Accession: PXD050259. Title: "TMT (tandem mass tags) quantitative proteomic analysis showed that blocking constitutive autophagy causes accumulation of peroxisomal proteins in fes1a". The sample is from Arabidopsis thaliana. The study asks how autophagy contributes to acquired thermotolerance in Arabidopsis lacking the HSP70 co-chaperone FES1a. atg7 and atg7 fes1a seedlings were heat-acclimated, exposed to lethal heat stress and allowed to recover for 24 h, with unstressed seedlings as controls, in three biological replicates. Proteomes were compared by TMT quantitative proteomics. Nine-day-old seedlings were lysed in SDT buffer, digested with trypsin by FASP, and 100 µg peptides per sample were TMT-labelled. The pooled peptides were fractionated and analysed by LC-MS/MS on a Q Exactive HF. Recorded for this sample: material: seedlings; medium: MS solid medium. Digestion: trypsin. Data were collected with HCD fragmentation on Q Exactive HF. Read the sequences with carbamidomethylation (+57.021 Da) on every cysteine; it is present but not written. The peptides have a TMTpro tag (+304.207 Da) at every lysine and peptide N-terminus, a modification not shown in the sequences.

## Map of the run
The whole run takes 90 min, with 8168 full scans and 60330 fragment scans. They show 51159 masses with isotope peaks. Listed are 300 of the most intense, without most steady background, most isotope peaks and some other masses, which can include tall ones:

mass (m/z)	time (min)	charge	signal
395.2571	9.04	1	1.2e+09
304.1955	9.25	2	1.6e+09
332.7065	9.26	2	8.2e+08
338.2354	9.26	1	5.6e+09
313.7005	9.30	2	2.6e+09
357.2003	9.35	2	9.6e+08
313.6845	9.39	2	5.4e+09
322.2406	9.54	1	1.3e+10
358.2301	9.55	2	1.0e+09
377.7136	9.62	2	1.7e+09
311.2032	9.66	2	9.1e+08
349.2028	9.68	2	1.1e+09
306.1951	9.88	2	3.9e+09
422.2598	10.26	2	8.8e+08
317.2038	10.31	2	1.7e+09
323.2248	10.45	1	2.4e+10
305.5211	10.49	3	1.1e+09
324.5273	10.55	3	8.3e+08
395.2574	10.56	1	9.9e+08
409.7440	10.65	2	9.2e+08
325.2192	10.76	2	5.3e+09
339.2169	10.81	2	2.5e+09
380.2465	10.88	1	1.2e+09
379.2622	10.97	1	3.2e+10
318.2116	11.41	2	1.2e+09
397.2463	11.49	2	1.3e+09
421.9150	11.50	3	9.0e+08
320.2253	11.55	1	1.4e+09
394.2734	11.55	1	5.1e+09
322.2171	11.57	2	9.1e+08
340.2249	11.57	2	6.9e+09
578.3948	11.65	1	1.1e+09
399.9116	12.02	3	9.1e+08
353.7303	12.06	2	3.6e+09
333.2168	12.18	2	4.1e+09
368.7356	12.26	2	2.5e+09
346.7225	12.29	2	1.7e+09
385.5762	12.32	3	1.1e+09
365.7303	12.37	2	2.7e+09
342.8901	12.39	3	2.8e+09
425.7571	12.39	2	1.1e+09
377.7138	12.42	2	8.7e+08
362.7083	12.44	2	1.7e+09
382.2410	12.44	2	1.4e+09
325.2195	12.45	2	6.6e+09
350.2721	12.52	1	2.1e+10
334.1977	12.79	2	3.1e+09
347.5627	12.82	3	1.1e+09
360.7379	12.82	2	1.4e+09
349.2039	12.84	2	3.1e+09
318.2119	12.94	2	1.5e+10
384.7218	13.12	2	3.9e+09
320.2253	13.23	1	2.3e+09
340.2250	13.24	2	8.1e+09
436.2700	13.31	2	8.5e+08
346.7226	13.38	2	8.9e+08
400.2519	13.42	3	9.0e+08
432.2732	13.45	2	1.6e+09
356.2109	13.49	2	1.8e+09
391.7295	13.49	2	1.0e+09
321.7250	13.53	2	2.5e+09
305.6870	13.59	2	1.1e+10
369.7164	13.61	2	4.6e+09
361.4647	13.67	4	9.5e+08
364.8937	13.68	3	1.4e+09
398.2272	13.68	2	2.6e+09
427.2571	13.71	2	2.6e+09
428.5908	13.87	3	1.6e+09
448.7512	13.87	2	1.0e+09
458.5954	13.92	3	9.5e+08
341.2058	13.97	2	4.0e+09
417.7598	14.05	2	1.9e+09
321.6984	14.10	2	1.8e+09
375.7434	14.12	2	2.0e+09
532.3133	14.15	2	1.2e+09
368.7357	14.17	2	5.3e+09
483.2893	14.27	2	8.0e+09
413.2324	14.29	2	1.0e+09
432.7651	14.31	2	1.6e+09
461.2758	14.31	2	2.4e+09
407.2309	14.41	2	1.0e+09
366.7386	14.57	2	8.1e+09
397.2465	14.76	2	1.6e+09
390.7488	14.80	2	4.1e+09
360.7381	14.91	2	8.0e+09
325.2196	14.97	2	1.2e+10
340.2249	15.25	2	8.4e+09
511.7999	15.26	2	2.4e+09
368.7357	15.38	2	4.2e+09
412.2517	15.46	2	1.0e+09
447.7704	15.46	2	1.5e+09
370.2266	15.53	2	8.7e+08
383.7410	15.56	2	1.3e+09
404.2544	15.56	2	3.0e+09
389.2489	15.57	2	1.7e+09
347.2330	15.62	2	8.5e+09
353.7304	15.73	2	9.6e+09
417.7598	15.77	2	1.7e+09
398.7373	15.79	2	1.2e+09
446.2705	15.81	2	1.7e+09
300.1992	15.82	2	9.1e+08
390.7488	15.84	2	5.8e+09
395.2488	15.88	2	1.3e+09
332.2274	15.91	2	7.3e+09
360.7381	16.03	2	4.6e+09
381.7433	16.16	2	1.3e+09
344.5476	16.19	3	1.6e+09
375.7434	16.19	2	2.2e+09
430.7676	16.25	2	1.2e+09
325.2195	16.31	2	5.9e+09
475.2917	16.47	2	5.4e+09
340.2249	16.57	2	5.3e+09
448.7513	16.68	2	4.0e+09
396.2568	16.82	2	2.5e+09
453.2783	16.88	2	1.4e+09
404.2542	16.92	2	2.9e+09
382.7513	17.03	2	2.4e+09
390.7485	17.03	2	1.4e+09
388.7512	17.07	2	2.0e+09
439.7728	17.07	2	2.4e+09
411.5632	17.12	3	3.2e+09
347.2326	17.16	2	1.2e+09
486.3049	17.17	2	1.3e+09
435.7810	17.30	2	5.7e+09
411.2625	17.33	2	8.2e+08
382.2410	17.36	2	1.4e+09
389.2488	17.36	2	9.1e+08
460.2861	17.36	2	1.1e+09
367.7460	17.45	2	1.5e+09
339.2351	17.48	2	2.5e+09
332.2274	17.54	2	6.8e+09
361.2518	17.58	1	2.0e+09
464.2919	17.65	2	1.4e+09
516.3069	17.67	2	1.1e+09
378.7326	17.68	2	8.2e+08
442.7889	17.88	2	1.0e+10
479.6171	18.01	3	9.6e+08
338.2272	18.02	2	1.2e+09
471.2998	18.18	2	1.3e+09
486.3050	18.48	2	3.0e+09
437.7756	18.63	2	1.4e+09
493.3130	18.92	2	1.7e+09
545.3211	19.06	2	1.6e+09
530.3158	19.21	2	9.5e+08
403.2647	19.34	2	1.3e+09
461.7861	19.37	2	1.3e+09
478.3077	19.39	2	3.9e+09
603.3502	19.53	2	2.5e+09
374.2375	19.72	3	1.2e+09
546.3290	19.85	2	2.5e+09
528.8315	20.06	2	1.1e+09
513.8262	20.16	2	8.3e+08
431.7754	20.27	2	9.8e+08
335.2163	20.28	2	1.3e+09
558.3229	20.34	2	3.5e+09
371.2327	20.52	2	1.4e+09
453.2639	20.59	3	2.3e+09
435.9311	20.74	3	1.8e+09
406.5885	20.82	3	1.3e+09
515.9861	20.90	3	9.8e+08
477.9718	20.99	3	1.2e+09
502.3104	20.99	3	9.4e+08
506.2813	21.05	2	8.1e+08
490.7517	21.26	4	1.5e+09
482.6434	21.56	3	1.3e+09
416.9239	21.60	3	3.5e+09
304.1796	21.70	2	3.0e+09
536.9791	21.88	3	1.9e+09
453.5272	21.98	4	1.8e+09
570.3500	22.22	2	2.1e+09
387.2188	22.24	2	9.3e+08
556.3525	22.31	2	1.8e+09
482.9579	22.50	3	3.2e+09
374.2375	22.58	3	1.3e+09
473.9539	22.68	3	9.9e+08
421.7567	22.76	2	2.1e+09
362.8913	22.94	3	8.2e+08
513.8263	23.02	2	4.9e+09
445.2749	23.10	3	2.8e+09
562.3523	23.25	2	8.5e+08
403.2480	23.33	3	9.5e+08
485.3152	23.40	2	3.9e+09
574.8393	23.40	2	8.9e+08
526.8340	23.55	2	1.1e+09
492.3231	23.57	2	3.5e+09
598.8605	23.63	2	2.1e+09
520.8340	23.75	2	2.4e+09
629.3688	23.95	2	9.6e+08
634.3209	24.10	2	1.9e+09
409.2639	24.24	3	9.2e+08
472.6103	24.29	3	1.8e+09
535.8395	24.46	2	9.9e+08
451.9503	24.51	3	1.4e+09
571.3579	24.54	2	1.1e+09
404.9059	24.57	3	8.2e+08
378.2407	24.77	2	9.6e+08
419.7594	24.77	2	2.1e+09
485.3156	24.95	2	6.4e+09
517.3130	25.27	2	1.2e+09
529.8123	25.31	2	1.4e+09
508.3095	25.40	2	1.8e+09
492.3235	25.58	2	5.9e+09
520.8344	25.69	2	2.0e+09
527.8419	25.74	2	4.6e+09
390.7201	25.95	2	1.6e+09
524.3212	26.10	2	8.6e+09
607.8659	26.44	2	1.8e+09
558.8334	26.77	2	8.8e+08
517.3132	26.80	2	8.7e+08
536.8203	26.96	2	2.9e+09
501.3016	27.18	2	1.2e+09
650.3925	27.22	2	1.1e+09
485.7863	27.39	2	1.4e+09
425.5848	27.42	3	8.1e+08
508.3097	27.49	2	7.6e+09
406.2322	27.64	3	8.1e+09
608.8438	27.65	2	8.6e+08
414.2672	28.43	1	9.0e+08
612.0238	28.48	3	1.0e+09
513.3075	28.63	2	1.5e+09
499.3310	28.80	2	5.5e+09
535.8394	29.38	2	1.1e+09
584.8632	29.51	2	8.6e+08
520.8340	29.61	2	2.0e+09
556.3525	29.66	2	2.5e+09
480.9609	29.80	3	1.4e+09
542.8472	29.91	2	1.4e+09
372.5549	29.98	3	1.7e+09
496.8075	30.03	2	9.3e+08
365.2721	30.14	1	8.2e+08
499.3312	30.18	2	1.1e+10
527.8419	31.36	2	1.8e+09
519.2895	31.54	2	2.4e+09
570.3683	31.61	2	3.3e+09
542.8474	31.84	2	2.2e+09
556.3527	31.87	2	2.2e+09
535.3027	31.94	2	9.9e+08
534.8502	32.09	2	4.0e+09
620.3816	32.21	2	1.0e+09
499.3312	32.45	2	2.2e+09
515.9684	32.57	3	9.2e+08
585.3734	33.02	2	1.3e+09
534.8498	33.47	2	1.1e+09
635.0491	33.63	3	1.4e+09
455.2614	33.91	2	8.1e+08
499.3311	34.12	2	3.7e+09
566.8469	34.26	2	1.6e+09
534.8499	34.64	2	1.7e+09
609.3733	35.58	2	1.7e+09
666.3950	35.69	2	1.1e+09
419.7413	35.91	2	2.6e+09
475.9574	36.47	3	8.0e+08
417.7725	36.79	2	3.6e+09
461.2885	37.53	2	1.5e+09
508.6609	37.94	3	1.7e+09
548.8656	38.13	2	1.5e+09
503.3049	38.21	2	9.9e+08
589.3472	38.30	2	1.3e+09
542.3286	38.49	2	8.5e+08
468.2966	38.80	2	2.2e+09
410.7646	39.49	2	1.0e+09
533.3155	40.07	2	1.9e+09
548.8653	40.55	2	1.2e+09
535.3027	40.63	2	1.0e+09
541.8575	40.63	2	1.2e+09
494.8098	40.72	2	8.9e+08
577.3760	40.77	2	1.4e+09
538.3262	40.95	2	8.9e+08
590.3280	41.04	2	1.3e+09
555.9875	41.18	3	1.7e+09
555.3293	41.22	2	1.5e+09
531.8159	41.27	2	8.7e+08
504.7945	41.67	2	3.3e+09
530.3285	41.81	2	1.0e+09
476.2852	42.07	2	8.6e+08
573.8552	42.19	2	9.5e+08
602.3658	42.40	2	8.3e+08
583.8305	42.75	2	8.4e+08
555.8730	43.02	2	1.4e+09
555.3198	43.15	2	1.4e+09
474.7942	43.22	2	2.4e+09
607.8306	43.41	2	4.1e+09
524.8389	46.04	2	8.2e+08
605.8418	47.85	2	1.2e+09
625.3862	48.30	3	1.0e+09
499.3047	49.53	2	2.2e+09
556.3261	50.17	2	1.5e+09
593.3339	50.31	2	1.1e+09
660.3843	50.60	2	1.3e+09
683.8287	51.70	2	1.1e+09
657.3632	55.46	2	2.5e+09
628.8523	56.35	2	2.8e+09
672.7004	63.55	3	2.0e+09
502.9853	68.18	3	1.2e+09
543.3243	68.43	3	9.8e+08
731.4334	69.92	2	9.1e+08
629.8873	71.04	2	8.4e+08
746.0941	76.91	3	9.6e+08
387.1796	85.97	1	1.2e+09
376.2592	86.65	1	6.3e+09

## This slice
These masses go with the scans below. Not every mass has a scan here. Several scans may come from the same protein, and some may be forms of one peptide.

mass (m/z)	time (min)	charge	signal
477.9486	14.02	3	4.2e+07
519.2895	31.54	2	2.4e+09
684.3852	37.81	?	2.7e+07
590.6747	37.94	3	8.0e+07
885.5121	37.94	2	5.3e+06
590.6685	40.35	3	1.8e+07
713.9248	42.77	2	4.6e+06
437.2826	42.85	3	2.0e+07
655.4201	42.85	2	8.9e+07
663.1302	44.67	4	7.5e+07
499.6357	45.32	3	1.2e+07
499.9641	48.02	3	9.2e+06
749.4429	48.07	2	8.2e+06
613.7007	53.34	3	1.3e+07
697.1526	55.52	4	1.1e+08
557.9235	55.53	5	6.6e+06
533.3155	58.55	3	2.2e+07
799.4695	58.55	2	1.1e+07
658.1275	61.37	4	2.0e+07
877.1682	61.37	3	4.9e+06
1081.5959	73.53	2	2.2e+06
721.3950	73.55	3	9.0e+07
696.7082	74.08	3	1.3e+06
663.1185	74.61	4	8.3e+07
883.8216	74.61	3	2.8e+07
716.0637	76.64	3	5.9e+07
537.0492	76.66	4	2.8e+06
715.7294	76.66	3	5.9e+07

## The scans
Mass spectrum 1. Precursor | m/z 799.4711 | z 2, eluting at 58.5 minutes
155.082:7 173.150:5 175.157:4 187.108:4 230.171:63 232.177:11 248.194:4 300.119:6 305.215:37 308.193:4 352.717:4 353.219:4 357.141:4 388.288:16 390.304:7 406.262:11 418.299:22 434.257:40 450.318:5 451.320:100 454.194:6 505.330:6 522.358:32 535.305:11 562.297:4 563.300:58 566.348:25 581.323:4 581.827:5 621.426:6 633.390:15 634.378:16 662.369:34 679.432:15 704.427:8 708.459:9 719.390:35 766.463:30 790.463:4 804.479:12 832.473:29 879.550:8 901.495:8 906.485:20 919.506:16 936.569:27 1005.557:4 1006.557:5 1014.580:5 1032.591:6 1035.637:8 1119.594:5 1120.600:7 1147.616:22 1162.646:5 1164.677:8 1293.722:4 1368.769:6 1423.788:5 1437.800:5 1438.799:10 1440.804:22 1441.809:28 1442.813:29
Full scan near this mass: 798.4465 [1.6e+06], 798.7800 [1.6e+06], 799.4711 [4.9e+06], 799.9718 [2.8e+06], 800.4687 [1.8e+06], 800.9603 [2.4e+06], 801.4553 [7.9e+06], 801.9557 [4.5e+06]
Sequence: EEVGLSLDK 99%
Source protein: Chaperonin 60 subunit beta 1, chloroplastic (CPN60B1, P21240) (or a close relative)
Peak identities: 451.320 y1, 563.300 b2, 434.257 b1, 305.215 intact tag, 719.390 b4, 662.369 b3, 766.463 y4, 832.473 b5, 936.569 y6, 566.348 y2, 1147.616 b8, 919.506 b6, 634.378 a3, 679.432 y3, 804.479 a5, 406.262 a1, 535.305 a2, 1035.637 y7, 1164.677 y8, 901.495 b6-H2O, 879.550 y5, 1032.591 b7, 1014.580 b7-H2O, 790.463 precursor-H2O²⁺
Likely co-fragmented peptide: ISQASDVNLPGPSDSVAK, 3+, precursor 798.44. Ions: 505.330 b2, 522.358 y2, 621.426 y3, 633.390 b3, 704.427 b4, 708.459 y4, 906.485 b6, 1005.557 b7, 1119.594 b8

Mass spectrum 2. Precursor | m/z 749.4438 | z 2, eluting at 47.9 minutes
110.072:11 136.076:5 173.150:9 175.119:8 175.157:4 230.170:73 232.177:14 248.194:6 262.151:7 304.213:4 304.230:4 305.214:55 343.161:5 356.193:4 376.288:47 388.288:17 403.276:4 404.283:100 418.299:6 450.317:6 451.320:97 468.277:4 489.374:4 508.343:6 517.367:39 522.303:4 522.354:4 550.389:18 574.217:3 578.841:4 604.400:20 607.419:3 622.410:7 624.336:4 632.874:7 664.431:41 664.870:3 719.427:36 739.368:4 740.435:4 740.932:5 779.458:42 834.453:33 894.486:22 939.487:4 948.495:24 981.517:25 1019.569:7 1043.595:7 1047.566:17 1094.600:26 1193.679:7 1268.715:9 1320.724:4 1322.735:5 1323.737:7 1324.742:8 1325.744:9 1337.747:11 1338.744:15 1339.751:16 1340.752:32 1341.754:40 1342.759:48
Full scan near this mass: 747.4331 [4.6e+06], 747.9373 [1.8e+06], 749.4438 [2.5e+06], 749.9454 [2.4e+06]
Sequence: VLSN[+0.9840]DNVK 99%
Source protein: Chaperonin 60 subunit beta 1, chloroplastic (CPN60B1, P21240)
Peak identities: 404.283 b1, 451.320 y1, 305.214 intact tag, 376.288 a1, 779.458 y4, 664.431 y3, 517.367 b2, 719.427 b4, 834.453 b5, 1094.600 y7, 981.517 y6, 948.495 b6, 894.486 y5, 604.400 b3, 550.389 y2, 1047.566 b7, 1019.569 a7, 740.932 precursor-NH3²⁺, 489.374 a2, 740.435 precursor-H2O²⁺

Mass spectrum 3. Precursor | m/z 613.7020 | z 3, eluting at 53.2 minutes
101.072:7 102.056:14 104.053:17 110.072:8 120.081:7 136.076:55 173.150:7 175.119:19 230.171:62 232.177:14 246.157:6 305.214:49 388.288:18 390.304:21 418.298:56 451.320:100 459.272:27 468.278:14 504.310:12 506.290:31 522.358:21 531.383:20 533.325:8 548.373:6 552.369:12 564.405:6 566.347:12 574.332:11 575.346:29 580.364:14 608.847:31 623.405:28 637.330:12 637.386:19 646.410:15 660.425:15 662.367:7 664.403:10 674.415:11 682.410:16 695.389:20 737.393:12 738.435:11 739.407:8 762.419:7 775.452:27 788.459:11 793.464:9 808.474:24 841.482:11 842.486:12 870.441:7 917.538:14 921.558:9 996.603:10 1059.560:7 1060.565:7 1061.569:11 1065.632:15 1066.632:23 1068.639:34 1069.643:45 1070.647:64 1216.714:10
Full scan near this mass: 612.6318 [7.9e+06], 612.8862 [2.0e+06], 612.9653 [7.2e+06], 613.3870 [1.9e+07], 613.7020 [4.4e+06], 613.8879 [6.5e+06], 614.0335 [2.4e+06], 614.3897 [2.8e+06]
Sequence: LRVEDALN[+0.9840]ATK 98%
Source protein: Chaperonin 60 subunit beta 1, chloroplastic (CPN60B1, P21240) (or a close relative)
Peak identities: 451.320 y1, 418.298 b1, 305.214 intact tag, 608.847 b8²⁺, 623.405 y3, 459.272 b5²⁺, 390.304 a1, 917.538 b5, 102.056 immonium E, 552.369 y2, 738.435 y4

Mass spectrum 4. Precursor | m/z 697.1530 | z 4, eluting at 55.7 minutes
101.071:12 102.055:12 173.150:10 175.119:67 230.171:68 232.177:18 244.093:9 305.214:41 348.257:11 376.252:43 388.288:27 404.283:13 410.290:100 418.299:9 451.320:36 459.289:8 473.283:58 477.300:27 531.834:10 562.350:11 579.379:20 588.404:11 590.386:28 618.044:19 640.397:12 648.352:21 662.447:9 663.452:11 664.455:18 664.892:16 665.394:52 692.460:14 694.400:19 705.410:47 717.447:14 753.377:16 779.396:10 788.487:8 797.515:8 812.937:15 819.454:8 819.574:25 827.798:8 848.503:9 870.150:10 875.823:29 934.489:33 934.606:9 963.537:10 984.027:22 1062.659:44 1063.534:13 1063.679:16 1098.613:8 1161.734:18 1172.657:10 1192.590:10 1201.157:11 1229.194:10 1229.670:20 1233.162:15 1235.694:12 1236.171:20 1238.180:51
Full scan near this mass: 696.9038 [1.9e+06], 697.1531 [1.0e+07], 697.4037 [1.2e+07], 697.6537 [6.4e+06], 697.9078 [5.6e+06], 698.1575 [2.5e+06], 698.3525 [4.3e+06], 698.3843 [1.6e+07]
Sequence: ATLDNDEEKVGADIVKR 99%
Source protein: Chaperonin 60 subunit beta 1, chloroplastic (CPN60B1, P21240)
Peak identities: 410.290 y4²⁺, 175.119 y1, 705.410 b4, 1062.659 y7, 376.252 b1, 305.214 intact tag, 934.489 b6, 590.386 b3, 477.300 b2, 819.574 y4, 618.044 y11³⁺, 694.400 y13³⁺, 1161.734 y8, 812.937 b9²⁺, 102.055 immonium E, 348.257 a1, 562.350 EK internal, 531.834 y7²⁺, 244.093 GAD internal, 934.606 y5, 819.454 b5, 459.289 b2-H2O, 1098.613 y14²⁺, 797.515 y9²⁺

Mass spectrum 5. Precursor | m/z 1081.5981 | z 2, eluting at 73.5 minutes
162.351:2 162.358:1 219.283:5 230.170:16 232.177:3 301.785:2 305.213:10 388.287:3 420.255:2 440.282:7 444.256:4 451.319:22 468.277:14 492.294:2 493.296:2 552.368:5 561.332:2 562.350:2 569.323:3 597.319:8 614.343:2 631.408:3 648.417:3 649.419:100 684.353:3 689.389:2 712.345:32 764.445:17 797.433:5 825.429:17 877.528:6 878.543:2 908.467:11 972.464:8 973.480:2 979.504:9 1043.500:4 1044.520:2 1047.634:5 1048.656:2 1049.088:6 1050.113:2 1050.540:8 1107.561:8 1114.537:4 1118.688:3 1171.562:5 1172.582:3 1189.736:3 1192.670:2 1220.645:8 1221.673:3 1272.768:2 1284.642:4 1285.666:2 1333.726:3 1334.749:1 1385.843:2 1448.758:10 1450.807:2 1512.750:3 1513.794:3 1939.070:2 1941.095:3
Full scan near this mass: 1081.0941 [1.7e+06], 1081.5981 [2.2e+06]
Sequence: YEDLM[+15.9949]AAGIIDPTK with an M+1 precursor 99%
Source protein: Chaperonin 60 subunit beta 1, chloroplastic (CPN60B1, P21240) (or a close relative)
Peak identities: 649.419 y3, 712.345 b3, 451.319 y1, 825.429 b4, 764.445 y4, 468.277 b1, 908.467 b5-CH4SO, 305.213 intact tag, 1448.758 b11-CH4SO, 979.504 b6-CH4SO, 1050.540 b7-CH4SO, 1107.561 b8-CH4SO, 597.319 b2, 1220.645 b9-CH4SO, 972.464 b5, 440.282 a1, 877.528 y5, 1049.088 precursor-CH4SO²⁺, 1171.562 b8, 552.368 y2, 1047.634 y7, 797.433 a4, 1114.537 b7, 1043.500 b6, 1284.642 b9, 1333.726 b10-CH4SO, 1512.750 b11, 684.353 a3, 631.408 y3-H2O, 569.323 a2

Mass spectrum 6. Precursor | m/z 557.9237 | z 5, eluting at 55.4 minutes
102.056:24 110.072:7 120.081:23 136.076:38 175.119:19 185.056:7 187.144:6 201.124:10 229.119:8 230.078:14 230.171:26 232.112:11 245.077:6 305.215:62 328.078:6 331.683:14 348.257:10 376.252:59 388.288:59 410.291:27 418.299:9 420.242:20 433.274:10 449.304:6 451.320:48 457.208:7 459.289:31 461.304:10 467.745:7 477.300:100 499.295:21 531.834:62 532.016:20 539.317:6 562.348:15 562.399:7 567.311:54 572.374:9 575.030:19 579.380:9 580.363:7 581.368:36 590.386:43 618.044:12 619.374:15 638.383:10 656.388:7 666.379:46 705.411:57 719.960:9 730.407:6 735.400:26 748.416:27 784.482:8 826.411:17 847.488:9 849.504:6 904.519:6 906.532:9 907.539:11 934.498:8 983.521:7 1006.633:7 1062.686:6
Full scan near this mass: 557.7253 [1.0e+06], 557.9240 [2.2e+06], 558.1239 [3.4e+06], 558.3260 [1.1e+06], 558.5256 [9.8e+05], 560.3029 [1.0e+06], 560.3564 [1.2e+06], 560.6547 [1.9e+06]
The same neutral mass as scan 4, in a different charge state and at about the same time. Shared peaks include scan 4's b1, b2, b3, b4, y1, y4²⁺, y7²⁺ and y11³⁺.
Sequence: ATLDNDEEKVGADIVKR 99%
Source protein: Chaperonin 60 subunit beta 1, chloroplastic (CPN60B1, P21240)
Peak identities: 477.300 b2, 305.215 intact tag, 531.834 y7²⁺, 376.252 b1, 705.411 b4, 590.386 b3, 581.368 y8²⁺, 459.289 b2-H2O, 410.291 y4²⁺, 102.056 immonium E, 532.016 y9³⁺, 175.119 y1, 575.030 y10³⁺, 230.078 DN internal, 618.044 y11³⁺, 348.257 a1, 201.124 LD-CO internal, 572.374 b3-H2O, 229.119 LD internal, 656.388 y12³⁺, 449.304 a2, 245.077 DE internal

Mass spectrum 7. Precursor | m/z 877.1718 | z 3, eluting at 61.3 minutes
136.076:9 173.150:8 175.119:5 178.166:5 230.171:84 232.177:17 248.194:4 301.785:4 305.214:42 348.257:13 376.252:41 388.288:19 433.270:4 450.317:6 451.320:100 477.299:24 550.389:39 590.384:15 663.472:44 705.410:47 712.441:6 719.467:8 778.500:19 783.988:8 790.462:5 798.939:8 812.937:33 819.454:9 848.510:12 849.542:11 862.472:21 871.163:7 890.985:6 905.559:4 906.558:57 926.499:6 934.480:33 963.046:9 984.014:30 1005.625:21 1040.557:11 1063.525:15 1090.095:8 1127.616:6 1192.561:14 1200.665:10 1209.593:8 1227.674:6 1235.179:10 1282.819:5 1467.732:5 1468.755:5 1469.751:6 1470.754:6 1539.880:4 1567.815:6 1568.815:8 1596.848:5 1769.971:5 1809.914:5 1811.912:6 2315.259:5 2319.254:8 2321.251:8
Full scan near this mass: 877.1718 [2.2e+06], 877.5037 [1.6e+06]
Against scan 6, this peptide measures about 156.09 Da lighter. The peaks in common include scan 6's b1, b2, b3 and b4.
Sequence: ATLDNDEEKVGADIVK 99%
Source protein: Chaperonin 60 subunit beta 1, chloroplastic (CPN60B1, P21240)
Peak identities: 451.320 y1, 906.558 y6, 705.410 b4, 663.472 y3, 305.214 intact tag, 376.252 b1, 550.389 y2, 934.480 b6, 812.937 b9²⁺, 984.014 b13²⁺, 477.299 b2, 1005.625 y7, 862.472 b10²⁺, 778.500 y4, 590.384 b3, 1063.525 b7, 1192.561 b8, 348.257 a1, 848.510 y10²⁺, 1040.557 b14²⁺, 849.542 y5, 819.454 b5, 963.046 y12²⁺, 1090.095 b15²⁺, 719.467 y8²⁺, 783.988 y9²⁺, 871.163 precursor-H2O³⁺, 1127.616 y15²⁺, 926.499 b12²⁺, 890.985 b11²⁺, 790.462 EEKV internal

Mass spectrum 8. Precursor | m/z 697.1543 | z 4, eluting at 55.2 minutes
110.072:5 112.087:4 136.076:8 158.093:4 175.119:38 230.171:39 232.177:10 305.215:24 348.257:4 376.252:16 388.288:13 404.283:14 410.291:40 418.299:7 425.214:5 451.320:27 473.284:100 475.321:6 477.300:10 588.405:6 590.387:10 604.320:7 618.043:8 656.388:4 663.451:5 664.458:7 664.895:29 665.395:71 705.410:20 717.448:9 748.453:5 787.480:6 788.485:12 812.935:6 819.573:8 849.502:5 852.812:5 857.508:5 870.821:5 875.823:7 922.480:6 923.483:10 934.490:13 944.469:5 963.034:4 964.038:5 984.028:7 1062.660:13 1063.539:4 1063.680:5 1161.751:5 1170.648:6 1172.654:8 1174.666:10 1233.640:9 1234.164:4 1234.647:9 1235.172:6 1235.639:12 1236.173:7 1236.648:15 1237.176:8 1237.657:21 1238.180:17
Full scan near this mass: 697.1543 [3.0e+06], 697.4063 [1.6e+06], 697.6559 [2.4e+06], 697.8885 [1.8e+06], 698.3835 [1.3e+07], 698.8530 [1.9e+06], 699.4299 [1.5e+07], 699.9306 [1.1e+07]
The same precursor as scan 4. Shared peaks include that scan's b3, b4, b9²⁺, y1, y4, y4²⁺, y7 and y11³⁺.
Sequence: ATLDNDEEKVGADIVKR 99%
Source protein: Chaperonin 60 subunit beta 1, chloroplastic (CPN60B1, P21240)
Peak identities: 410.291 y4²⁺, 175.119 y1, 305.215 intact tag, 705.410 b4, 376.252 b1, 1062.660 y7, 590.387 b3, 477.300 b2, 819.573 y4, 618.043 y11³⁺, 812.935 b9²⁺, 112.087 immonium R-NH3, 348.257 a1, 158.093 y1-NH3, 656.388 y12³⁺

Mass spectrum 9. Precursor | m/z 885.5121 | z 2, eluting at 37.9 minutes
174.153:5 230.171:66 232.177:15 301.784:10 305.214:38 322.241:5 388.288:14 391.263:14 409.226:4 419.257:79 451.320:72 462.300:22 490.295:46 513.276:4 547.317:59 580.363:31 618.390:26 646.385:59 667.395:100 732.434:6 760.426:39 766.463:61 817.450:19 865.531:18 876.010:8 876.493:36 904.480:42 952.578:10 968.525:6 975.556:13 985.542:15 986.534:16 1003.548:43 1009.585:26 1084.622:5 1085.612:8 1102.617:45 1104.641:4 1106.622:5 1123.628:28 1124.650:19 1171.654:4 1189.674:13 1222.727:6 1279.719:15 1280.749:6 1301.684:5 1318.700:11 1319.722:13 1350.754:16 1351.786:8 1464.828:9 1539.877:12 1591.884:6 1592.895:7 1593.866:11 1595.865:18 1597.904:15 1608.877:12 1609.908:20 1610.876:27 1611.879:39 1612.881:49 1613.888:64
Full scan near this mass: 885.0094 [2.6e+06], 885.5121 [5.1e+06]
Sequence: NAGVNGSVVSEK with an M+1 precursor 99%
Source protein: Chaperonin 60 subunit beta 1, chloroplastic (CPN60B1, P21240) (or a close relative)
Peak identities: 667.395 y3, 419.257 b1, 451.320 y1, 766.463 y4, 646.385 b4, 547.317 b3, 490.295 b2, 1102.617 b9, 1003.548 b8, 904.480 b7, 760.426 b5, 305.214 intact tag, 876.493 precursor-NH3²⁺, 580.363 y2, 1123.628 y8, 1009.585 y7, 618.390 a4, 462.300 a2, 817.450 b6, 865.531 y5, 1350.754 y11, 985.542 b8-H2O, 1279.719 y10, 391.263 a1, 975.556 a8, 1318.700 b11, 732.434 a5

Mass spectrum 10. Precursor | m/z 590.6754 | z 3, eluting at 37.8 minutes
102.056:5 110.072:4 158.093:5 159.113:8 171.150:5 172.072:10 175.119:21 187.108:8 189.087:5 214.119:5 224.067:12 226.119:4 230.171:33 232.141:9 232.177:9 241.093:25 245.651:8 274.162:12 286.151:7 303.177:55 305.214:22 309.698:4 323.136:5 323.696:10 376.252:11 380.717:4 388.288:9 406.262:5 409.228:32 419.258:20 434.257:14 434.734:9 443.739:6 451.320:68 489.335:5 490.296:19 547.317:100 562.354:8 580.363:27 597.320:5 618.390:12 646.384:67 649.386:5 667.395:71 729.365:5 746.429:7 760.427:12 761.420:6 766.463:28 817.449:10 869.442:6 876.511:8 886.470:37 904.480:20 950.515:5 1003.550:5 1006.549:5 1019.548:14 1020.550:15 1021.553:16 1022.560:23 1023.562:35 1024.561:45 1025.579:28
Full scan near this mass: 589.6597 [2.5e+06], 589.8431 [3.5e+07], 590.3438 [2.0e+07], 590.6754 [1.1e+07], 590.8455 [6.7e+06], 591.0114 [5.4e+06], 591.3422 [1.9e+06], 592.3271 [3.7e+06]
Sequence: NAGVNGSVVSEK with an M+1 precursor 99%
Source protein: Chaperonin 60 subunit beta 1, chloroplastic (CPN60B1, P21240) (or a close relative)
Peak identities: 547.317 b3, 667.395 y3, 451.320 y1, 646.384 b4, 886.470 b7-H2O, 766.463 y4, 580.363 y2, 305.214 intact tag, 419.258 b1, 904.480 b7, 490.296 b2, 618.390 a4, 760.427 b5, 817.449 b6, 172.072 NG internal, 159.113 SV-CO internal, 562.354 y2-H2O, 187.108 SV internal, 1003.550 b8, 649.386 y3-H2O, 214.119 VN internal, 102.056 immonium E

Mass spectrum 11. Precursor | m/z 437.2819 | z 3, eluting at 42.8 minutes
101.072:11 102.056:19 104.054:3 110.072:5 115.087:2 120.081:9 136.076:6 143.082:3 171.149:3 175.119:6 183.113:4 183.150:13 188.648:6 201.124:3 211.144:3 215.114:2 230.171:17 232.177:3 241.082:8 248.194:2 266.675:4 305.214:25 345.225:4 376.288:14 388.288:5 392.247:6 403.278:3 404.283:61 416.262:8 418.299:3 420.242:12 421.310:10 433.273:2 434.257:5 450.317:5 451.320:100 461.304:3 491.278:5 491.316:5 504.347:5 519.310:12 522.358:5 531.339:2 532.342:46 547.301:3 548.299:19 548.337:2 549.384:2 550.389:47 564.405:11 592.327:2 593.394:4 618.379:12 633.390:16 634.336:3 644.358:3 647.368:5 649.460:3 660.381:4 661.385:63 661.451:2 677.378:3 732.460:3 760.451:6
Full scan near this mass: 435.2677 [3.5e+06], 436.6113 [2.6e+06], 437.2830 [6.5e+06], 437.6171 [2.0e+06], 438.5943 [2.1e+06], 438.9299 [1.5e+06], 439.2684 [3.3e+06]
Sequence: VGADIVK 99%
Source protein: Chaperonin 60 subunit beta 1, chloroplastic (CPN60B1, P21240) (or a close relative)
Peak identities: 451.320 y1, 404.283 b1, 550.389 y2, 532.342 b3, 305.214 intact tag, 376.288 a1, 760.451 b5, 647.368 b4, 504.347 a3, 732.460 a5, 461.304 b2

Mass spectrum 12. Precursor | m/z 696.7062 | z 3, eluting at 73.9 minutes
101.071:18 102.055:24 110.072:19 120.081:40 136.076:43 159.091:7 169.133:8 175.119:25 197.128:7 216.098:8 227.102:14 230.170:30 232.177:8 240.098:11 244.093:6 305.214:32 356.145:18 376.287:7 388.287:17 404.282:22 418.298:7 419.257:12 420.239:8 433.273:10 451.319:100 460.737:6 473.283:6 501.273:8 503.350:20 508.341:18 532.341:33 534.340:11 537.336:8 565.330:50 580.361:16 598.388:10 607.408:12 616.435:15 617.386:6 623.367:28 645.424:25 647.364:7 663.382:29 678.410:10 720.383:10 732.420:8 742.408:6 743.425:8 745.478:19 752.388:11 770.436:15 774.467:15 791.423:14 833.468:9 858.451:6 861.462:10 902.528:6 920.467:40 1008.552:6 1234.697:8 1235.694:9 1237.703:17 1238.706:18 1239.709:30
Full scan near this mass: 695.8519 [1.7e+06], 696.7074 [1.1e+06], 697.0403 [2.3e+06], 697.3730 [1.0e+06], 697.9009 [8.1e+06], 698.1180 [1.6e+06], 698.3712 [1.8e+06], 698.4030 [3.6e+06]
Sequence: NLIEQAEQDYEK 99%
Source protein: Chaperonin 60 subunit beta 1, chloroplastic (CPN60B1, P21240) (or a close relative)
Peak identities: 451.319 y1, 136.076 immonium Y, 532.341 b2, 305.214 intact tag, 645.424 b3, 102.055 immonium E, 101.071 immonium Q, 580.361 y2, 774.467 b4, 419.257 b1, 743.425 y3, 902.528 b5, 858.451 y4

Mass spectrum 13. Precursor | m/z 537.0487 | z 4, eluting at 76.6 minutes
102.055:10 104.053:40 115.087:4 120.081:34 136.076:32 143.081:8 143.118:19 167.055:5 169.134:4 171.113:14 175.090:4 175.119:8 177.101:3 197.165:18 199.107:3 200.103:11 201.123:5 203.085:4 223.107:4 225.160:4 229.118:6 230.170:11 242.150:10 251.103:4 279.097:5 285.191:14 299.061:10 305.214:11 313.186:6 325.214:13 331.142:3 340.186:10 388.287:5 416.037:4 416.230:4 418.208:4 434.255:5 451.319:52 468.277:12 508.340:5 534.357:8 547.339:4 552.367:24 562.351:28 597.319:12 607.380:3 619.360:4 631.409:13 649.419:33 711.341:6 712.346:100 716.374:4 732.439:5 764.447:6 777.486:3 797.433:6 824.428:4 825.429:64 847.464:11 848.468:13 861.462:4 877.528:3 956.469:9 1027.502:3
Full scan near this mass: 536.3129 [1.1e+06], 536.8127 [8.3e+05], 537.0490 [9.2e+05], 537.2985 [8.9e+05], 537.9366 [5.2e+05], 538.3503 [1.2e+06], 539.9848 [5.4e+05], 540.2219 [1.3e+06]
Sequence: YEDLMAAGIIDPTK 99%
Source protein: Chaperonin 60 subunit beta 1, chloroplastic (CPN60B1, P21240) (or a close relative)
Peak identities: 712.346 b3, 825.429 b4, 451.319 y1, 104.053 immonium M, 649.419 y3, 136.076 immonium Y, 552.367 y2, 143.118 GI-CO internal, 171.113 GI internal, 325.214 y3²⁺, 631.409 y3-H2O, 468.277 b1, 597.319 b2, 305.214 intact tag, 200.103 AAG internal, 242.150 AGI internal, 102.055 immonium E, 956.469 b5, 534.357 y2-H2O, 143.081 AA internal, 764.447 y4, 229.118 DL internal, 313.186 AAGI internal, 797.433 a4, 201.123 DL-CO internal, 115.087 AA-CO internal, 175.090 MA-CO internal, 203.085 MA internal, 1027.502 b6, 877.528 y5, 331.142 MAAG internal, 199.107 PT internal

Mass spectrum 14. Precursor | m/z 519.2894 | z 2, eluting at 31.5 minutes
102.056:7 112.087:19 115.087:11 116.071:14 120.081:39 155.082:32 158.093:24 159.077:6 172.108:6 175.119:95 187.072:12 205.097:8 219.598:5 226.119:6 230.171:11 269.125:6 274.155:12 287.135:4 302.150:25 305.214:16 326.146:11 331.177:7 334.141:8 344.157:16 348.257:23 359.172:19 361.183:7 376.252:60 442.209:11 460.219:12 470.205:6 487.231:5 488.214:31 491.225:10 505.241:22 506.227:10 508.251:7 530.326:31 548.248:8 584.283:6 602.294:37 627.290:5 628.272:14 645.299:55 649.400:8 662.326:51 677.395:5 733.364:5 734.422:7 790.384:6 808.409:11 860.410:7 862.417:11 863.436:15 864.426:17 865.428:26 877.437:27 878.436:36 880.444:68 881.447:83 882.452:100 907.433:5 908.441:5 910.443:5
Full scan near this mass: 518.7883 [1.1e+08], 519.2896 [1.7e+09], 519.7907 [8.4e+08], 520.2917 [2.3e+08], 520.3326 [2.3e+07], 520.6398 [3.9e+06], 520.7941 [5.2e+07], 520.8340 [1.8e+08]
Sequence: APGFGER 99%
Source protein: Chaperonin 60 subunit beta 1, chloroplastic (CPN60B1, P21240) (or a close relative)
Peak identities: 175.119 y1, 376.252 b1, 645.299 y6-NH3, 662.326 y6, 120.081 immonium F, 530.326 b3, 488.214 PGFGE internal, 302.150 PGF internal, 158.093 y1-NH3, 348.257 a1, 112.087 immonium R-NH3, 359.172 PGFG internal, 344.157 y3-NH3, 305.214 intact tag, 491.225 y4-NH3, 548.248 y5-NH3, 649.400 a4, 334.141 FGE internal, 734.422 b5, 361.183 y3, 102.056 immonium E, 508.251 y4, 677.395 b4, 287.135 y2-NH3

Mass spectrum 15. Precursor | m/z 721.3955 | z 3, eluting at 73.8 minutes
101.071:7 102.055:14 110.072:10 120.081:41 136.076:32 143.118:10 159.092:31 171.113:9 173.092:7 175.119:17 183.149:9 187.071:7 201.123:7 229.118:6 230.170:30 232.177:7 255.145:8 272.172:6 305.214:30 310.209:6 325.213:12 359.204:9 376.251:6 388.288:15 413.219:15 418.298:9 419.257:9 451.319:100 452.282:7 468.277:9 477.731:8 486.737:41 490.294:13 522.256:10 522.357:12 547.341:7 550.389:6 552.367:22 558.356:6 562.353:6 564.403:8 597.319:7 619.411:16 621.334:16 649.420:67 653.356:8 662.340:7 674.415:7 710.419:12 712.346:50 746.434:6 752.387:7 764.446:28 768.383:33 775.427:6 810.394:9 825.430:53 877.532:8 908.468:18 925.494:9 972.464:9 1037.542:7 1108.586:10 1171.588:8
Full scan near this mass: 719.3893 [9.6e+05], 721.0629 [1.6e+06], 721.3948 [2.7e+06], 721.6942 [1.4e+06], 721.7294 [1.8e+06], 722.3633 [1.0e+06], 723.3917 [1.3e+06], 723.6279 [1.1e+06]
Sequence: YEDLM[+15.9949]AAGIIDPTK with an M+1 precursor 99%
Source protein: Chaperonin 60 subunit beta 1, chloroplastic (CPN60B1, P21240) (or a close relative)
Peak identities: 451.319 y1, 649.420 y3, 825.430 b4, 712.346 b3, 136.076 immonium Y, 305.214 intact tag, 764.446 y4, 552.367 y2, 908.468 b5-CH4SO, 102.055 immonium E, 325.213 y3²⁺, 468.277 b1, 972.464 b5, 877.532 y5, 597.319 b2, 746.434 y4-H2O

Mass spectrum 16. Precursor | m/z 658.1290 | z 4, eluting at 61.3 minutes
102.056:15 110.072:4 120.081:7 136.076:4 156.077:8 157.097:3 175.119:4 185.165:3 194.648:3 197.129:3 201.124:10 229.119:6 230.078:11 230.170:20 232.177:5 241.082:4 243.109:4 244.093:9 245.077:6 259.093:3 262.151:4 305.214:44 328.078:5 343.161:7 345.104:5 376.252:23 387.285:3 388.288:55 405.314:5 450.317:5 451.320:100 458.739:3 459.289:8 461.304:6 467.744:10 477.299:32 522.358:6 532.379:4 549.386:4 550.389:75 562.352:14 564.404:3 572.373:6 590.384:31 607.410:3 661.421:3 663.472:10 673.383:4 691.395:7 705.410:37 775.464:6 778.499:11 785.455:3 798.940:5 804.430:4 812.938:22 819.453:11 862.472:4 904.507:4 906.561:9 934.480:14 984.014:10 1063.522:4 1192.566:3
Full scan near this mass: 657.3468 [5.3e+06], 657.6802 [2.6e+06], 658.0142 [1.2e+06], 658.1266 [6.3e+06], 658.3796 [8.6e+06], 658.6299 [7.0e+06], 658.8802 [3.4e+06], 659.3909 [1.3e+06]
Same neutral mass as scan 7, at another charge and at about the same time. Recurring here: scan 7's b9²⁺, b10²⁺, b13²⁺, y1, y2, y3, y4 and y6.
Sequence: ATLDNDEEKVGADIVK 99%
Source protein: Chaperonin 60 subunit beta 1, chloroplastic (CPN60B1, P21240)
Peak identities: 451.320 y1, 550.389 y2, 305.214 intact tag, 705.410 b4, 477.299 b2, 590.384 b3, 376.252 b1, 812.938 b9²⁺, 102.056 immonium E, 562.352 EK internal, 934.480 b6, 230.078 DN internal, 778.499 y4, 819.453 b5, 663.472 y3, 201.124 LD-CO internal, 984.014 b13²⁺, 244.093 GAD internal, 906.561 y6, 459.289 b2-H2O, 343.161 LDN internal, 691.395 EEK internal, 245.077 DE internal, 229.119 LD internal, 572.373 b3-H2O, 345.104 DND internal, 532.379 y2-H2O, 1063.522 b7, 804.430 b9-NH3²⁺, 862.472 b10²⁺, 241.082 EE-H2O internal, 673.383 EEK-H2O internal, 157.097 VG internal, 661.421 EKV internal, 259.093 EE internal, 1192.566 b8

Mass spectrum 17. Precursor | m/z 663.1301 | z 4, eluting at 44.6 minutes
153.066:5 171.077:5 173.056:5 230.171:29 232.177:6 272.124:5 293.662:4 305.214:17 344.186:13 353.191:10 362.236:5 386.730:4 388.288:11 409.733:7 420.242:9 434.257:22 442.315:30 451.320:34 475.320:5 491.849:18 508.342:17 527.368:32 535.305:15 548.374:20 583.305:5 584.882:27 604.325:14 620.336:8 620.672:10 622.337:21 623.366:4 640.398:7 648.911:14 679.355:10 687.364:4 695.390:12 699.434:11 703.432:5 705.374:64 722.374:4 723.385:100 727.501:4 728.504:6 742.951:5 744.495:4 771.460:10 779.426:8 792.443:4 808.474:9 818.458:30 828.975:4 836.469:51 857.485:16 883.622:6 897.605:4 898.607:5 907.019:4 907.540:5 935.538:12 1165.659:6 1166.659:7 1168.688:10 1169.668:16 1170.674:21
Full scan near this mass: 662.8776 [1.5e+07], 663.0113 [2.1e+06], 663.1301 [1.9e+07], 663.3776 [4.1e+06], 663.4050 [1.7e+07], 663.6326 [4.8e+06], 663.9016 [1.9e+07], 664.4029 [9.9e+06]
Sequence: ETSTIVGDGSTQDAVKK with an M+1 precursor 99%
Source protein: Chaperonin 60 subunit beta 1, chloroplastic (CPN60B1, P21240)
Peak identities: 723.385 b4, 705.374 b4-H2O, 836.469 b5, 451.320 y1, 527.368 y4²⁺, 818.458 b5-H2O, 442.315 y2²⁺, 584.882 y5²⁺, 434.257 b1, 622.337 b3, 491.849 y3²⁺, 305.214 intact tag, 857.485 y11²⁺, 535.305 b2, 604.325 b3-H2O, 648.911 y6²⁺, 935.538 b6, 695.390 a4, 699.434 y7²⁺, 771.460 y9²⁺, 808.474 a5, 640.398 y6-NH3²⁺, 883.622 y2, 742.951 y8²⁺, 173.056 GD internal, 907.540 a6, 272.124 VGD internal, 828.975 y10²⁺, 907.019 y12²⁺

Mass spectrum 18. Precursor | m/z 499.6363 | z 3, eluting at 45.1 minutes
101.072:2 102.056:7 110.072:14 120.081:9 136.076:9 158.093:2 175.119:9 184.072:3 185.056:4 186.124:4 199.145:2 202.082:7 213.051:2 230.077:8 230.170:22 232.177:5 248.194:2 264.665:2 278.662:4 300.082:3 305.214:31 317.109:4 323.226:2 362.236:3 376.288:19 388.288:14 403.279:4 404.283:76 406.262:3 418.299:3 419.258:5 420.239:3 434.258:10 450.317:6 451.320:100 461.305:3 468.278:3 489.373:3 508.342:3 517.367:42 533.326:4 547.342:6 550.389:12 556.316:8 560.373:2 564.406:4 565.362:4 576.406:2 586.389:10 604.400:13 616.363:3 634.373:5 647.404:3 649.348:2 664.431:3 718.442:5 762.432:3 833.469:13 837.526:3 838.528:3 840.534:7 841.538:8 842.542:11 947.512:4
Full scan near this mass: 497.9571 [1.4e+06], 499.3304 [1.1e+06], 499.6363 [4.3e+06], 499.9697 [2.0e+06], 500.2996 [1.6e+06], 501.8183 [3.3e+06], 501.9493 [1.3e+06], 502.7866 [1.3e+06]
Against scan 2, this peptide measures about 0.99 Da lighter. Recurring here: scan 2's b1, b2, b3, y1, y2 and y3. Shifted by that mass: scan 2's b4 to 718.442, b5 to 833.469, b6 to 947.512.
Sequence: VLSNDNVK 99%
Source protein: Chaperonin 60 subunit beta 1, chloroplastic (CPN60B1, P21240)
Peak identities: 451.320 y1, 404.283 b1, 517.367 b2, 305.214 intact tag, 376.288 a1, 833.469 b5, 604.400 b3, 550.389 y2, 586.389 b3-H2O, 230.077 ND internal, 202.082 SN internal, 718.442 b4, 947.512 b6, 317.109 SND internal, 647.404 y3-NH3, 489.373 a2, 664.431 y3, 762.432 y4-NH3, 184.072 SN-H2O internal, 576.406 a3

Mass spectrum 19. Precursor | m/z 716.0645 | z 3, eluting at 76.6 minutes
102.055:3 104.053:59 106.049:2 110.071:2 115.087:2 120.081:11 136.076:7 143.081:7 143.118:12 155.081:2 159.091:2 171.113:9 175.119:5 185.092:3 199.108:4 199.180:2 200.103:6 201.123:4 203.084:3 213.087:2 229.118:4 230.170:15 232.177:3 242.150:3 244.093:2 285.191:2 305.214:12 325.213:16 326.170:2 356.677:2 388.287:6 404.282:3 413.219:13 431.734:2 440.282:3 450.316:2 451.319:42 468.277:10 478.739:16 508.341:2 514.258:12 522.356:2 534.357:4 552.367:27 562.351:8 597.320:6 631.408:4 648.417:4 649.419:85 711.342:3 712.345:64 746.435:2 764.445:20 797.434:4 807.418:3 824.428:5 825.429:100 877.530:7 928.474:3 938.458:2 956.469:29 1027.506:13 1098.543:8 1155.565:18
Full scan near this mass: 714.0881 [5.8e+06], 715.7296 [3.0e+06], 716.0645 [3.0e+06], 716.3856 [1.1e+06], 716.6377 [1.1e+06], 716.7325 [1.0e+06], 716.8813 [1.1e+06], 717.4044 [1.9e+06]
Sequence: YEDLMAAGIIDPTK with an M+1 precursor 99%
Source protein: Chaperonin 60 subunit beta 1, chloroplastic (CPN60B1, P21240) (or a close relative)
Peak identities: 825.429 b4, 649.419 y3, 712.345 b3, 104.053 immonium M, 451.319 y1, 956.469 b5, 552.367 y2, 764.445 y4, 1155.565 b8, 325.213 y3²⁺, 1027.506 b6, 305.214 intact tag, 143.118 GI-CO internal, 468.277 b1, 171.113 GI internal, 1098.543 b7, 143.081 AA internal, 877.530 y5, 136.076 immonium Y, 597.320 b2, 200.103 AAG internal, 631.408 y3-H2O, 797.434 a4, 229.118 DL internal, 199.108 PT internal, 201.123 DL-CO internal, 534.357 y2-H2O, 807.418 b4-H2O, 185.092 DP-CO internal, 928.474 a5, 440.282 a1, 242.150 AGI internal, 102.055 immonium E, 203.084 MA internal, 115.087 AA-CO internal, 326.170 IDP internal, 213.087 DP internal, 938.458 b5-H2O, 746.435 y4-H2O

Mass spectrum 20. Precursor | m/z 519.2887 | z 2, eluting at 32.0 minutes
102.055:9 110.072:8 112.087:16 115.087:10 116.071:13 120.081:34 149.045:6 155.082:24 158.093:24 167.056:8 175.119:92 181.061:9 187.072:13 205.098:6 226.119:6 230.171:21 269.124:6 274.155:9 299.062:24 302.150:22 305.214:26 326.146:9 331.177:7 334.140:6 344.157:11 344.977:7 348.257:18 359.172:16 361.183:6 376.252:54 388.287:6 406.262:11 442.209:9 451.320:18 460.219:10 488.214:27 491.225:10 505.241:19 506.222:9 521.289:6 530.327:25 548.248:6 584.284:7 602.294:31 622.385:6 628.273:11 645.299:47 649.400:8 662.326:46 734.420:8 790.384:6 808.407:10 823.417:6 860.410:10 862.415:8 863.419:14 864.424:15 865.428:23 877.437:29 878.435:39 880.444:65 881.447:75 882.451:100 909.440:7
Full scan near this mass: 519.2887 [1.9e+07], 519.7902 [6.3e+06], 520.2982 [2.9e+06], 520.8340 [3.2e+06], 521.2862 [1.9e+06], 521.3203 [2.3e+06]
Same precursor as scan 14. Recurring here: that scan's b1, b3, b5, y1, y3 and y6.
Sequence: APGFGER 98%
Source protein: Chaperonin 60 subunit beta 1, chloroplastic (CPN60B1, P21240) (or a close relative)
Peak identities: 175.119 y1, 376.252 b1, 645.299 y6-NH3, 662.326 y6, 120.081 immonium F, 488.214 PGFGE internal, 305.214 intact tag, 530.327 b3, 158.093 y1-NH3, 302.150 PGF internal, 348.257 a1, 112.087 immonium R-NH3, 359.172 PGFG internal, 344.157 y3-NH3, 491.225 y4-NH3, 102.055 immonium E, 734.420 b5, 334.140 FGE internal, 548.248 y5-NH3, 361.183 y3

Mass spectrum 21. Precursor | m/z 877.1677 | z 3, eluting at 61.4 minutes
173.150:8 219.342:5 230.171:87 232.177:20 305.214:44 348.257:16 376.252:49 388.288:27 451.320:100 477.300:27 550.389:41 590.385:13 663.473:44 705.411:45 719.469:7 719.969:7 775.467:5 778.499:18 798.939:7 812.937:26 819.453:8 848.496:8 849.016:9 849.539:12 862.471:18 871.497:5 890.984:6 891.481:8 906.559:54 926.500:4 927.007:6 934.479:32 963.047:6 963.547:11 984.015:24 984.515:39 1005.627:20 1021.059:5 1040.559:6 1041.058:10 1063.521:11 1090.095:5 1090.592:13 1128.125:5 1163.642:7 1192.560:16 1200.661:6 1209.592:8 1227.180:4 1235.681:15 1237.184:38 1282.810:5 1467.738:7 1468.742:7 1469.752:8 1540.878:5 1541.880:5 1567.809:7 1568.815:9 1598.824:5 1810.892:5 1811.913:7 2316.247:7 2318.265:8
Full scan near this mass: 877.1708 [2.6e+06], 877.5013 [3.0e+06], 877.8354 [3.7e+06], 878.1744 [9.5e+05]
The same neutral mass as scan 16, at another charge and at about the same time. Shared peaks include scan 16's b9²⁺, b10²⁺, b13²⁺, y1, y2, y3, y4 and y6.
Sequence: ATLDNDEEKVGADIVK 99%
Source protein: Chaperonin 60 subunit beta 1, chloroplastic (CPN60B1, P21240)
Peak identities: 451.320 y1, 906.559 y6, 376.252 b1, 705.411 b4, 663.473 y3, 305.214 intact tag, 550.389 y2, 984.515 b13²⁺ iso1, 934.479 b6, 477.300 b2, 812.937 b9²⁺, 984.015 b13²⁺, 1005.627 y7, 778.499 y4, 862.471 b10²⁺, 1192.560 b8, 348.257 a1, 590.385 b3, 1090.592 b15²⁺ iso1, 849.539 y5, 963.547 y12²⁺ iso1, 1063.521 b7, 1041.058 b14²⁺ iso1, 891.481 b11²⁺ iso1, 819.453 b5, 719.969 y8²⁺ iso1, 719.469 y8²⁺, 1040.559 b14²⁺, 963.047 y12²⁺, 927.007 b12²⁺ iso1, 890.984 b11²⁺, 871.497 precursor-NH3³⁺, 1090.095 b15²⁺, 926.500 b12²⁺

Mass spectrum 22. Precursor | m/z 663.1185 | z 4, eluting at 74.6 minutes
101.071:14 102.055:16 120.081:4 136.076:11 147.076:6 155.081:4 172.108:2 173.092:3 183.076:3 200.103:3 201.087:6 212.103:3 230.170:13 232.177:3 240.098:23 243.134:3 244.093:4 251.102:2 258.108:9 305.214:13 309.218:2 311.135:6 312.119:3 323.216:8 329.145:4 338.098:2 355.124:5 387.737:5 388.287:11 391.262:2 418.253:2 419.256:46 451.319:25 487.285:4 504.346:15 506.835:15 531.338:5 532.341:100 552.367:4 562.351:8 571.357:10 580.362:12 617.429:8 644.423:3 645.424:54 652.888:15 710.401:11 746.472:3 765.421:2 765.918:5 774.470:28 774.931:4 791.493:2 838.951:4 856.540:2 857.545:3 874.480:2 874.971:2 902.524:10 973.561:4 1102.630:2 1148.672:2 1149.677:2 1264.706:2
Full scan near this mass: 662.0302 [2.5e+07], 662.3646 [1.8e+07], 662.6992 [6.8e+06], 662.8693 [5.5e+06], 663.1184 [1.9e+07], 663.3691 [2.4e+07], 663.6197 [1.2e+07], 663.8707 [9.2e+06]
Compared with scan 12, this peptide measures about 561.35 Da heavier. The peaks in common include scan 12's b1, b2, b3, b4, b5, y1 and y2.
Sequence: NLIEQAEQDYEKEK 99%
Source protein: Chaperonin 60 subunit beta 1, chloroplastic (CPN60B1, P21240) (or a close relative)
Peak identities: 532.341 b2, 645.424 b3, 419.256 b1, 774.470 b4, 451.319 y1, 240.098 EQ-H2O internal, 102.055 immonium E, 504.346 a2, 506.835 y3²⁺, 652.888 y5²⁺, 101.071 immonium Q, 305.214 intact tag, 580.362 y2, 710.401 y6²⁺, 136.076 immonium Y, 571.357 y4²⁺, 902.524 b5, 258.108 EQ internal, 562.351 y2-H2O, 617.429 a3, 201.087 AE internal, 311.135 EQA-H2O internal, 765.918 y7-NH3²⁺, 244.093 QD internal, 329.145 EQA internal, 838.951 y8²⁺, 973.561 b6, 200.103 QA internal, 746.472 a4, 243.134 IE internal, 173.092 AE-CO internal, 183.076 AE-H2O internal, 391.262 a1, 765.421 y7-H2O²⁺, 172.108 QA-CO internal

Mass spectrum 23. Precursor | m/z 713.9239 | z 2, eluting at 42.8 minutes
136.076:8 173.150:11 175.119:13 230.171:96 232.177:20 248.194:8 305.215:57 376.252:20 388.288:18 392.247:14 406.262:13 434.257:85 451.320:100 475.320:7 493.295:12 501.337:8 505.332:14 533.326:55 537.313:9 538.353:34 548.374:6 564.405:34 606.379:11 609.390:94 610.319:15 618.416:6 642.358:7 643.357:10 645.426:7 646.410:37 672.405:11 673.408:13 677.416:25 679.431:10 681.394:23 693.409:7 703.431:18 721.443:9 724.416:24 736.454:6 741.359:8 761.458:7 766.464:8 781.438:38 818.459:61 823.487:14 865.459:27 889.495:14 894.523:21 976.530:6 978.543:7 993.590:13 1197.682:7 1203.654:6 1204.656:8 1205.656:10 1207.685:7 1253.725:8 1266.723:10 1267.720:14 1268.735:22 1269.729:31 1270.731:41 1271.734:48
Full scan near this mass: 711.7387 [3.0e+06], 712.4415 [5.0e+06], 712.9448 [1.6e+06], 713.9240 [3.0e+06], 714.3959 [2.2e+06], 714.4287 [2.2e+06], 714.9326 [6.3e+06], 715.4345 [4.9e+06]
Sequence: EVLGN[+0.9840]ASK 99%
Source protein: Chaperonin 60 subunit beta 1, chloroplastic (CPN60B1, P21240) (or a close relative)
Peak identities: 451.320 y1, 609.390 y3, 434.257 b1, 818.459 b5, 305.215 intact tag, 533.326 b2, 781.438 y5, 646.410 b3, 538.353 y2, 724.416 y4, 894.523 y6, 703.431 b4, 889.495 b6, 505.332 a2, 406.262 a1, 993.590 y7, 976.530 b7, 618.416 a3

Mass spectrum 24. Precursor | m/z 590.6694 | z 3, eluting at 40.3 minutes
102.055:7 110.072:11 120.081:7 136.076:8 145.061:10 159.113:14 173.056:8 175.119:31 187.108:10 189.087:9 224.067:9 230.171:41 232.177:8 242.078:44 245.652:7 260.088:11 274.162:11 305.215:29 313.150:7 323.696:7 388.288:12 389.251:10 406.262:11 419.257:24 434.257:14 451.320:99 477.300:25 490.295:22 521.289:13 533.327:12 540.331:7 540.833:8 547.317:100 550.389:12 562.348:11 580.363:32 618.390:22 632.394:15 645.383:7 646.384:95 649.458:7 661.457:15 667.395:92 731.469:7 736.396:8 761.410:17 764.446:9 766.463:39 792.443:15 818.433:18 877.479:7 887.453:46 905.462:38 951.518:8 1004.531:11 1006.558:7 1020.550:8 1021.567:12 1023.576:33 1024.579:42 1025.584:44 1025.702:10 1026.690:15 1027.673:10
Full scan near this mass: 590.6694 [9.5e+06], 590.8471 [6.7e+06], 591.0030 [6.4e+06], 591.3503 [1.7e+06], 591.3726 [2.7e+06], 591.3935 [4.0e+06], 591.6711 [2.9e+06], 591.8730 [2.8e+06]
Sequence: NAGVN[+0.9840]GSVVSEK 99%
Source protein: Chaperonin 60 subunit beta 1, chloroplastic (CPN60B1, P21240) (or a close relative)
Peak identities: 547.317 b3, 451.320 y1, 646.384 b4, 667.395 y3, 887.453 b7-H2O, 242.078 N[+0.9840]GS-H2O internal, 766.463 y4, 905.462 b7, 580.363 y2, 305.215 intact tag, 419.257 b1, 490.295 b2, 618.390 a4, 818.433 b6, 761.410 b5, 159.113 SV-CO internal, 1004.531 b8, 260.088 N[+0.9840]GS internal, 562.348 y2-H2O, 145.061 GS internal, 187.108 SV internal, 173.056 N[+0.9840]G internal, 102.055 immonium E

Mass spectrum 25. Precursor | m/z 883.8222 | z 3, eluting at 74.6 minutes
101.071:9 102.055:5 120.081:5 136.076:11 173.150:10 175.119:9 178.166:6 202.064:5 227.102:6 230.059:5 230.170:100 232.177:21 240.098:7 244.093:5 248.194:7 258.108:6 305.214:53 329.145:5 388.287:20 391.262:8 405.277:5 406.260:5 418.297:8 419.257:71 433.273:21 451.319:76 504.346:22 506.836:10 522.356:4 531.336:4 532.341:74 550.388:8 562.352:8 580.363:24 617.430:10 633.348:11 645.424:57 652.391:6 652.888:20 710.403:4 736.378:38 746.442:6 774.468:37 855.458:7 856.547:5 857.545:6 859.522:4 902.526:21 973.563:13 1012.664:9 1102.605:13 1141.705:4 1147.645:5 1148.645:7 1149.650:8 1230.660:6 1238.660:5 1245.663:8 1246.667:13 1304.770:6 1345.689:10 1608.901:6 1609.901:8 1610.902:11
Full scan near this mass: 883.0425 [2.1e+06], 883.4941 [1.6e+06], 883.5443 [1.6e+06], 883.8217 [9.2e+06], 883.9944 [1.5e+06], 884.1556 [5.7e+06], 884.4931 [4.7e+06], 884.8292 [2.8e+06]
Same neutral mass as scan 22, in a different charge state and at about the same time. Recurring here: scan 22's b4, b5, b6, y1, y2, y3²⁺, y5²⁺ and y6²⁺.
Sequence: NLIEQAEQDYEKEK 99%
Source protein: Chaperonin 60 subunit beta 1, chloroplastic (CPN60B1, P21240) (or a close relative)
Peak identities: 451.319 y1, 532.341 b2, 419.257 b1, 645.424 b3, 305.214 intact tag, 774.468 b4, 580.363 y2, 504.346 a2, 902.526 b5, 652.888 y5²⁺, 1102.605 b7, 973.563 b6, 136.076 immonium Y, 617.430 a3, 506.836 y3²⁺, 1345.689 b9, 1012.664 y3, 101.071 immonium Q, 562.352 y2-H2O, 391.262 a1, 240.098 EQ-H2O internal, 258.108 EQ internal, 1304.770 y5, 1230.660 b8, 102.055 immonium E, 244.093 QD internal, 329.145 EQA internal, 710.403 y6²⁺, 1141.705 y4

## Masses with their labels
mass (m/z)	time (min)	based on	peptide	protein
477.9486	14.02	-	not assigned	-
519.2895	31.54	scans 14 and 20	APGFGER	CPN60B1 (or a close relative)
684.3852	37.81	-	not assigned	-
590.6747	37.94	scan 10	NAGVNGSVVSEK with an M+1 precursor	CPN60B1 (or a close relative)
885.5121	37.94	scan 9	NAGVNGSVVSEK with an M+1 precursor	CPN60B1 (or a close relative)
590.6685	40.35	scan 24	NAGVN[+0.9840]GSVVSEK	CPN60B1 (or a close relative)
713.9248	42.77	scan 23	EVLGN[+0.9840]ASK	CPN60B1 (or a close relative)
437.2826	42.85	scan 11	VGADIVK	CPN60B1 (or a close relative)
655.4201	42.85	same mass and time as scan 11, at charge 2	VGADIVK	CPN60B1 (or a close relative)
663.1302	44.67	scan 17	ETSTIVGDGSTQDAVKK with an M+1 precursor	CPN60B1
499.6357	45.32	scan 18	VLSNDNVK	CPN60B1
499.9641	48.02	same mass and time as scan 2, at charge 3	VLSN[+0.9840]DNVK	CPN60B1
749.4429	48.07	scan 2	VLSN[+0.9840]DNVK	CPN60B1
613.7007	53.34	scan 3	LRVEDALN[+0.9840]ATK	CPN60B1 (or a close relative)
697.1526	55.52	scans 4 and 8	ATLDNDEEKVGADIVKR	CPN60B1
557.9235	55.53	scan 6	ATLDNDEEKVGADIVKR	CPN60B1
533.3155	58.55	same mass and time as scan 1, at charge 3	EEVGLSLDK	CPN60B1 (or a close relative)
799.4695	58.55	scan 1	EEVGLSLDK	CPN60B1 (or a close relative)
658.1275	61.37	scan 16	ATLDNDEEKVGADIVK	CPN60B1
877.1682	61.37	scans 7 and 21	ATLDNDEEKVGADIVK	CPN60B1
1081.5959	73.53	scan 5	YEDLM[+15.9949]AAGIIDPTK with an M+1 precursor	CPN60B1 (or a close relative)
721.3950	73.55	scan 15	YEDLM[+15.9949]AAGIIDPTK with an M+1 precursor	CPN60B1 (or a close relative)
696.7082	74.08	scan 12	NLIEQAEQDYEK	CPN60B1 (or a close relative)
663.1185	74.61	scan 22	NLIEQAEQDYEKEK	CPN60B1 (or a close relative)
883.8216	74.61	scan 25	NLIEQAEQDYEKEK	CPN60B1 (or a close relative)
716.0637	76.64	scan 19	YEDLMAAGIIDPTK with an M+1 precursor	CPN60B1 (or a close relative)
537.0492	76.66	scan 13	YEDLMAAGIIDPTK	CPN60B1 (or a close relative)
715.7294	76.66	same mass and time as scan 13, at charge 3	YEDLMAAGIIDPTK	CPN60B1 (or a close relative)

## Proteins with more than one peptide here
- Scans 1, 2, 3, 4, 5, 6, 7, 8, 9, 10, 11, 12, 13, 14, 15, 16, 17, 18, 19, 20, 21, 22, 23, 24 and 25: 13 peptides of Chaperonin 60 subunit beta 1, chloroplastic (CPN60B1, P21240). These scans cover residues 332-338, 357-365, 369-376, 382-398, 405-418, 448-458, 485-501, 513-532 and 542-555 of its 600 residues. 9 of the peptides could also come from a close relative.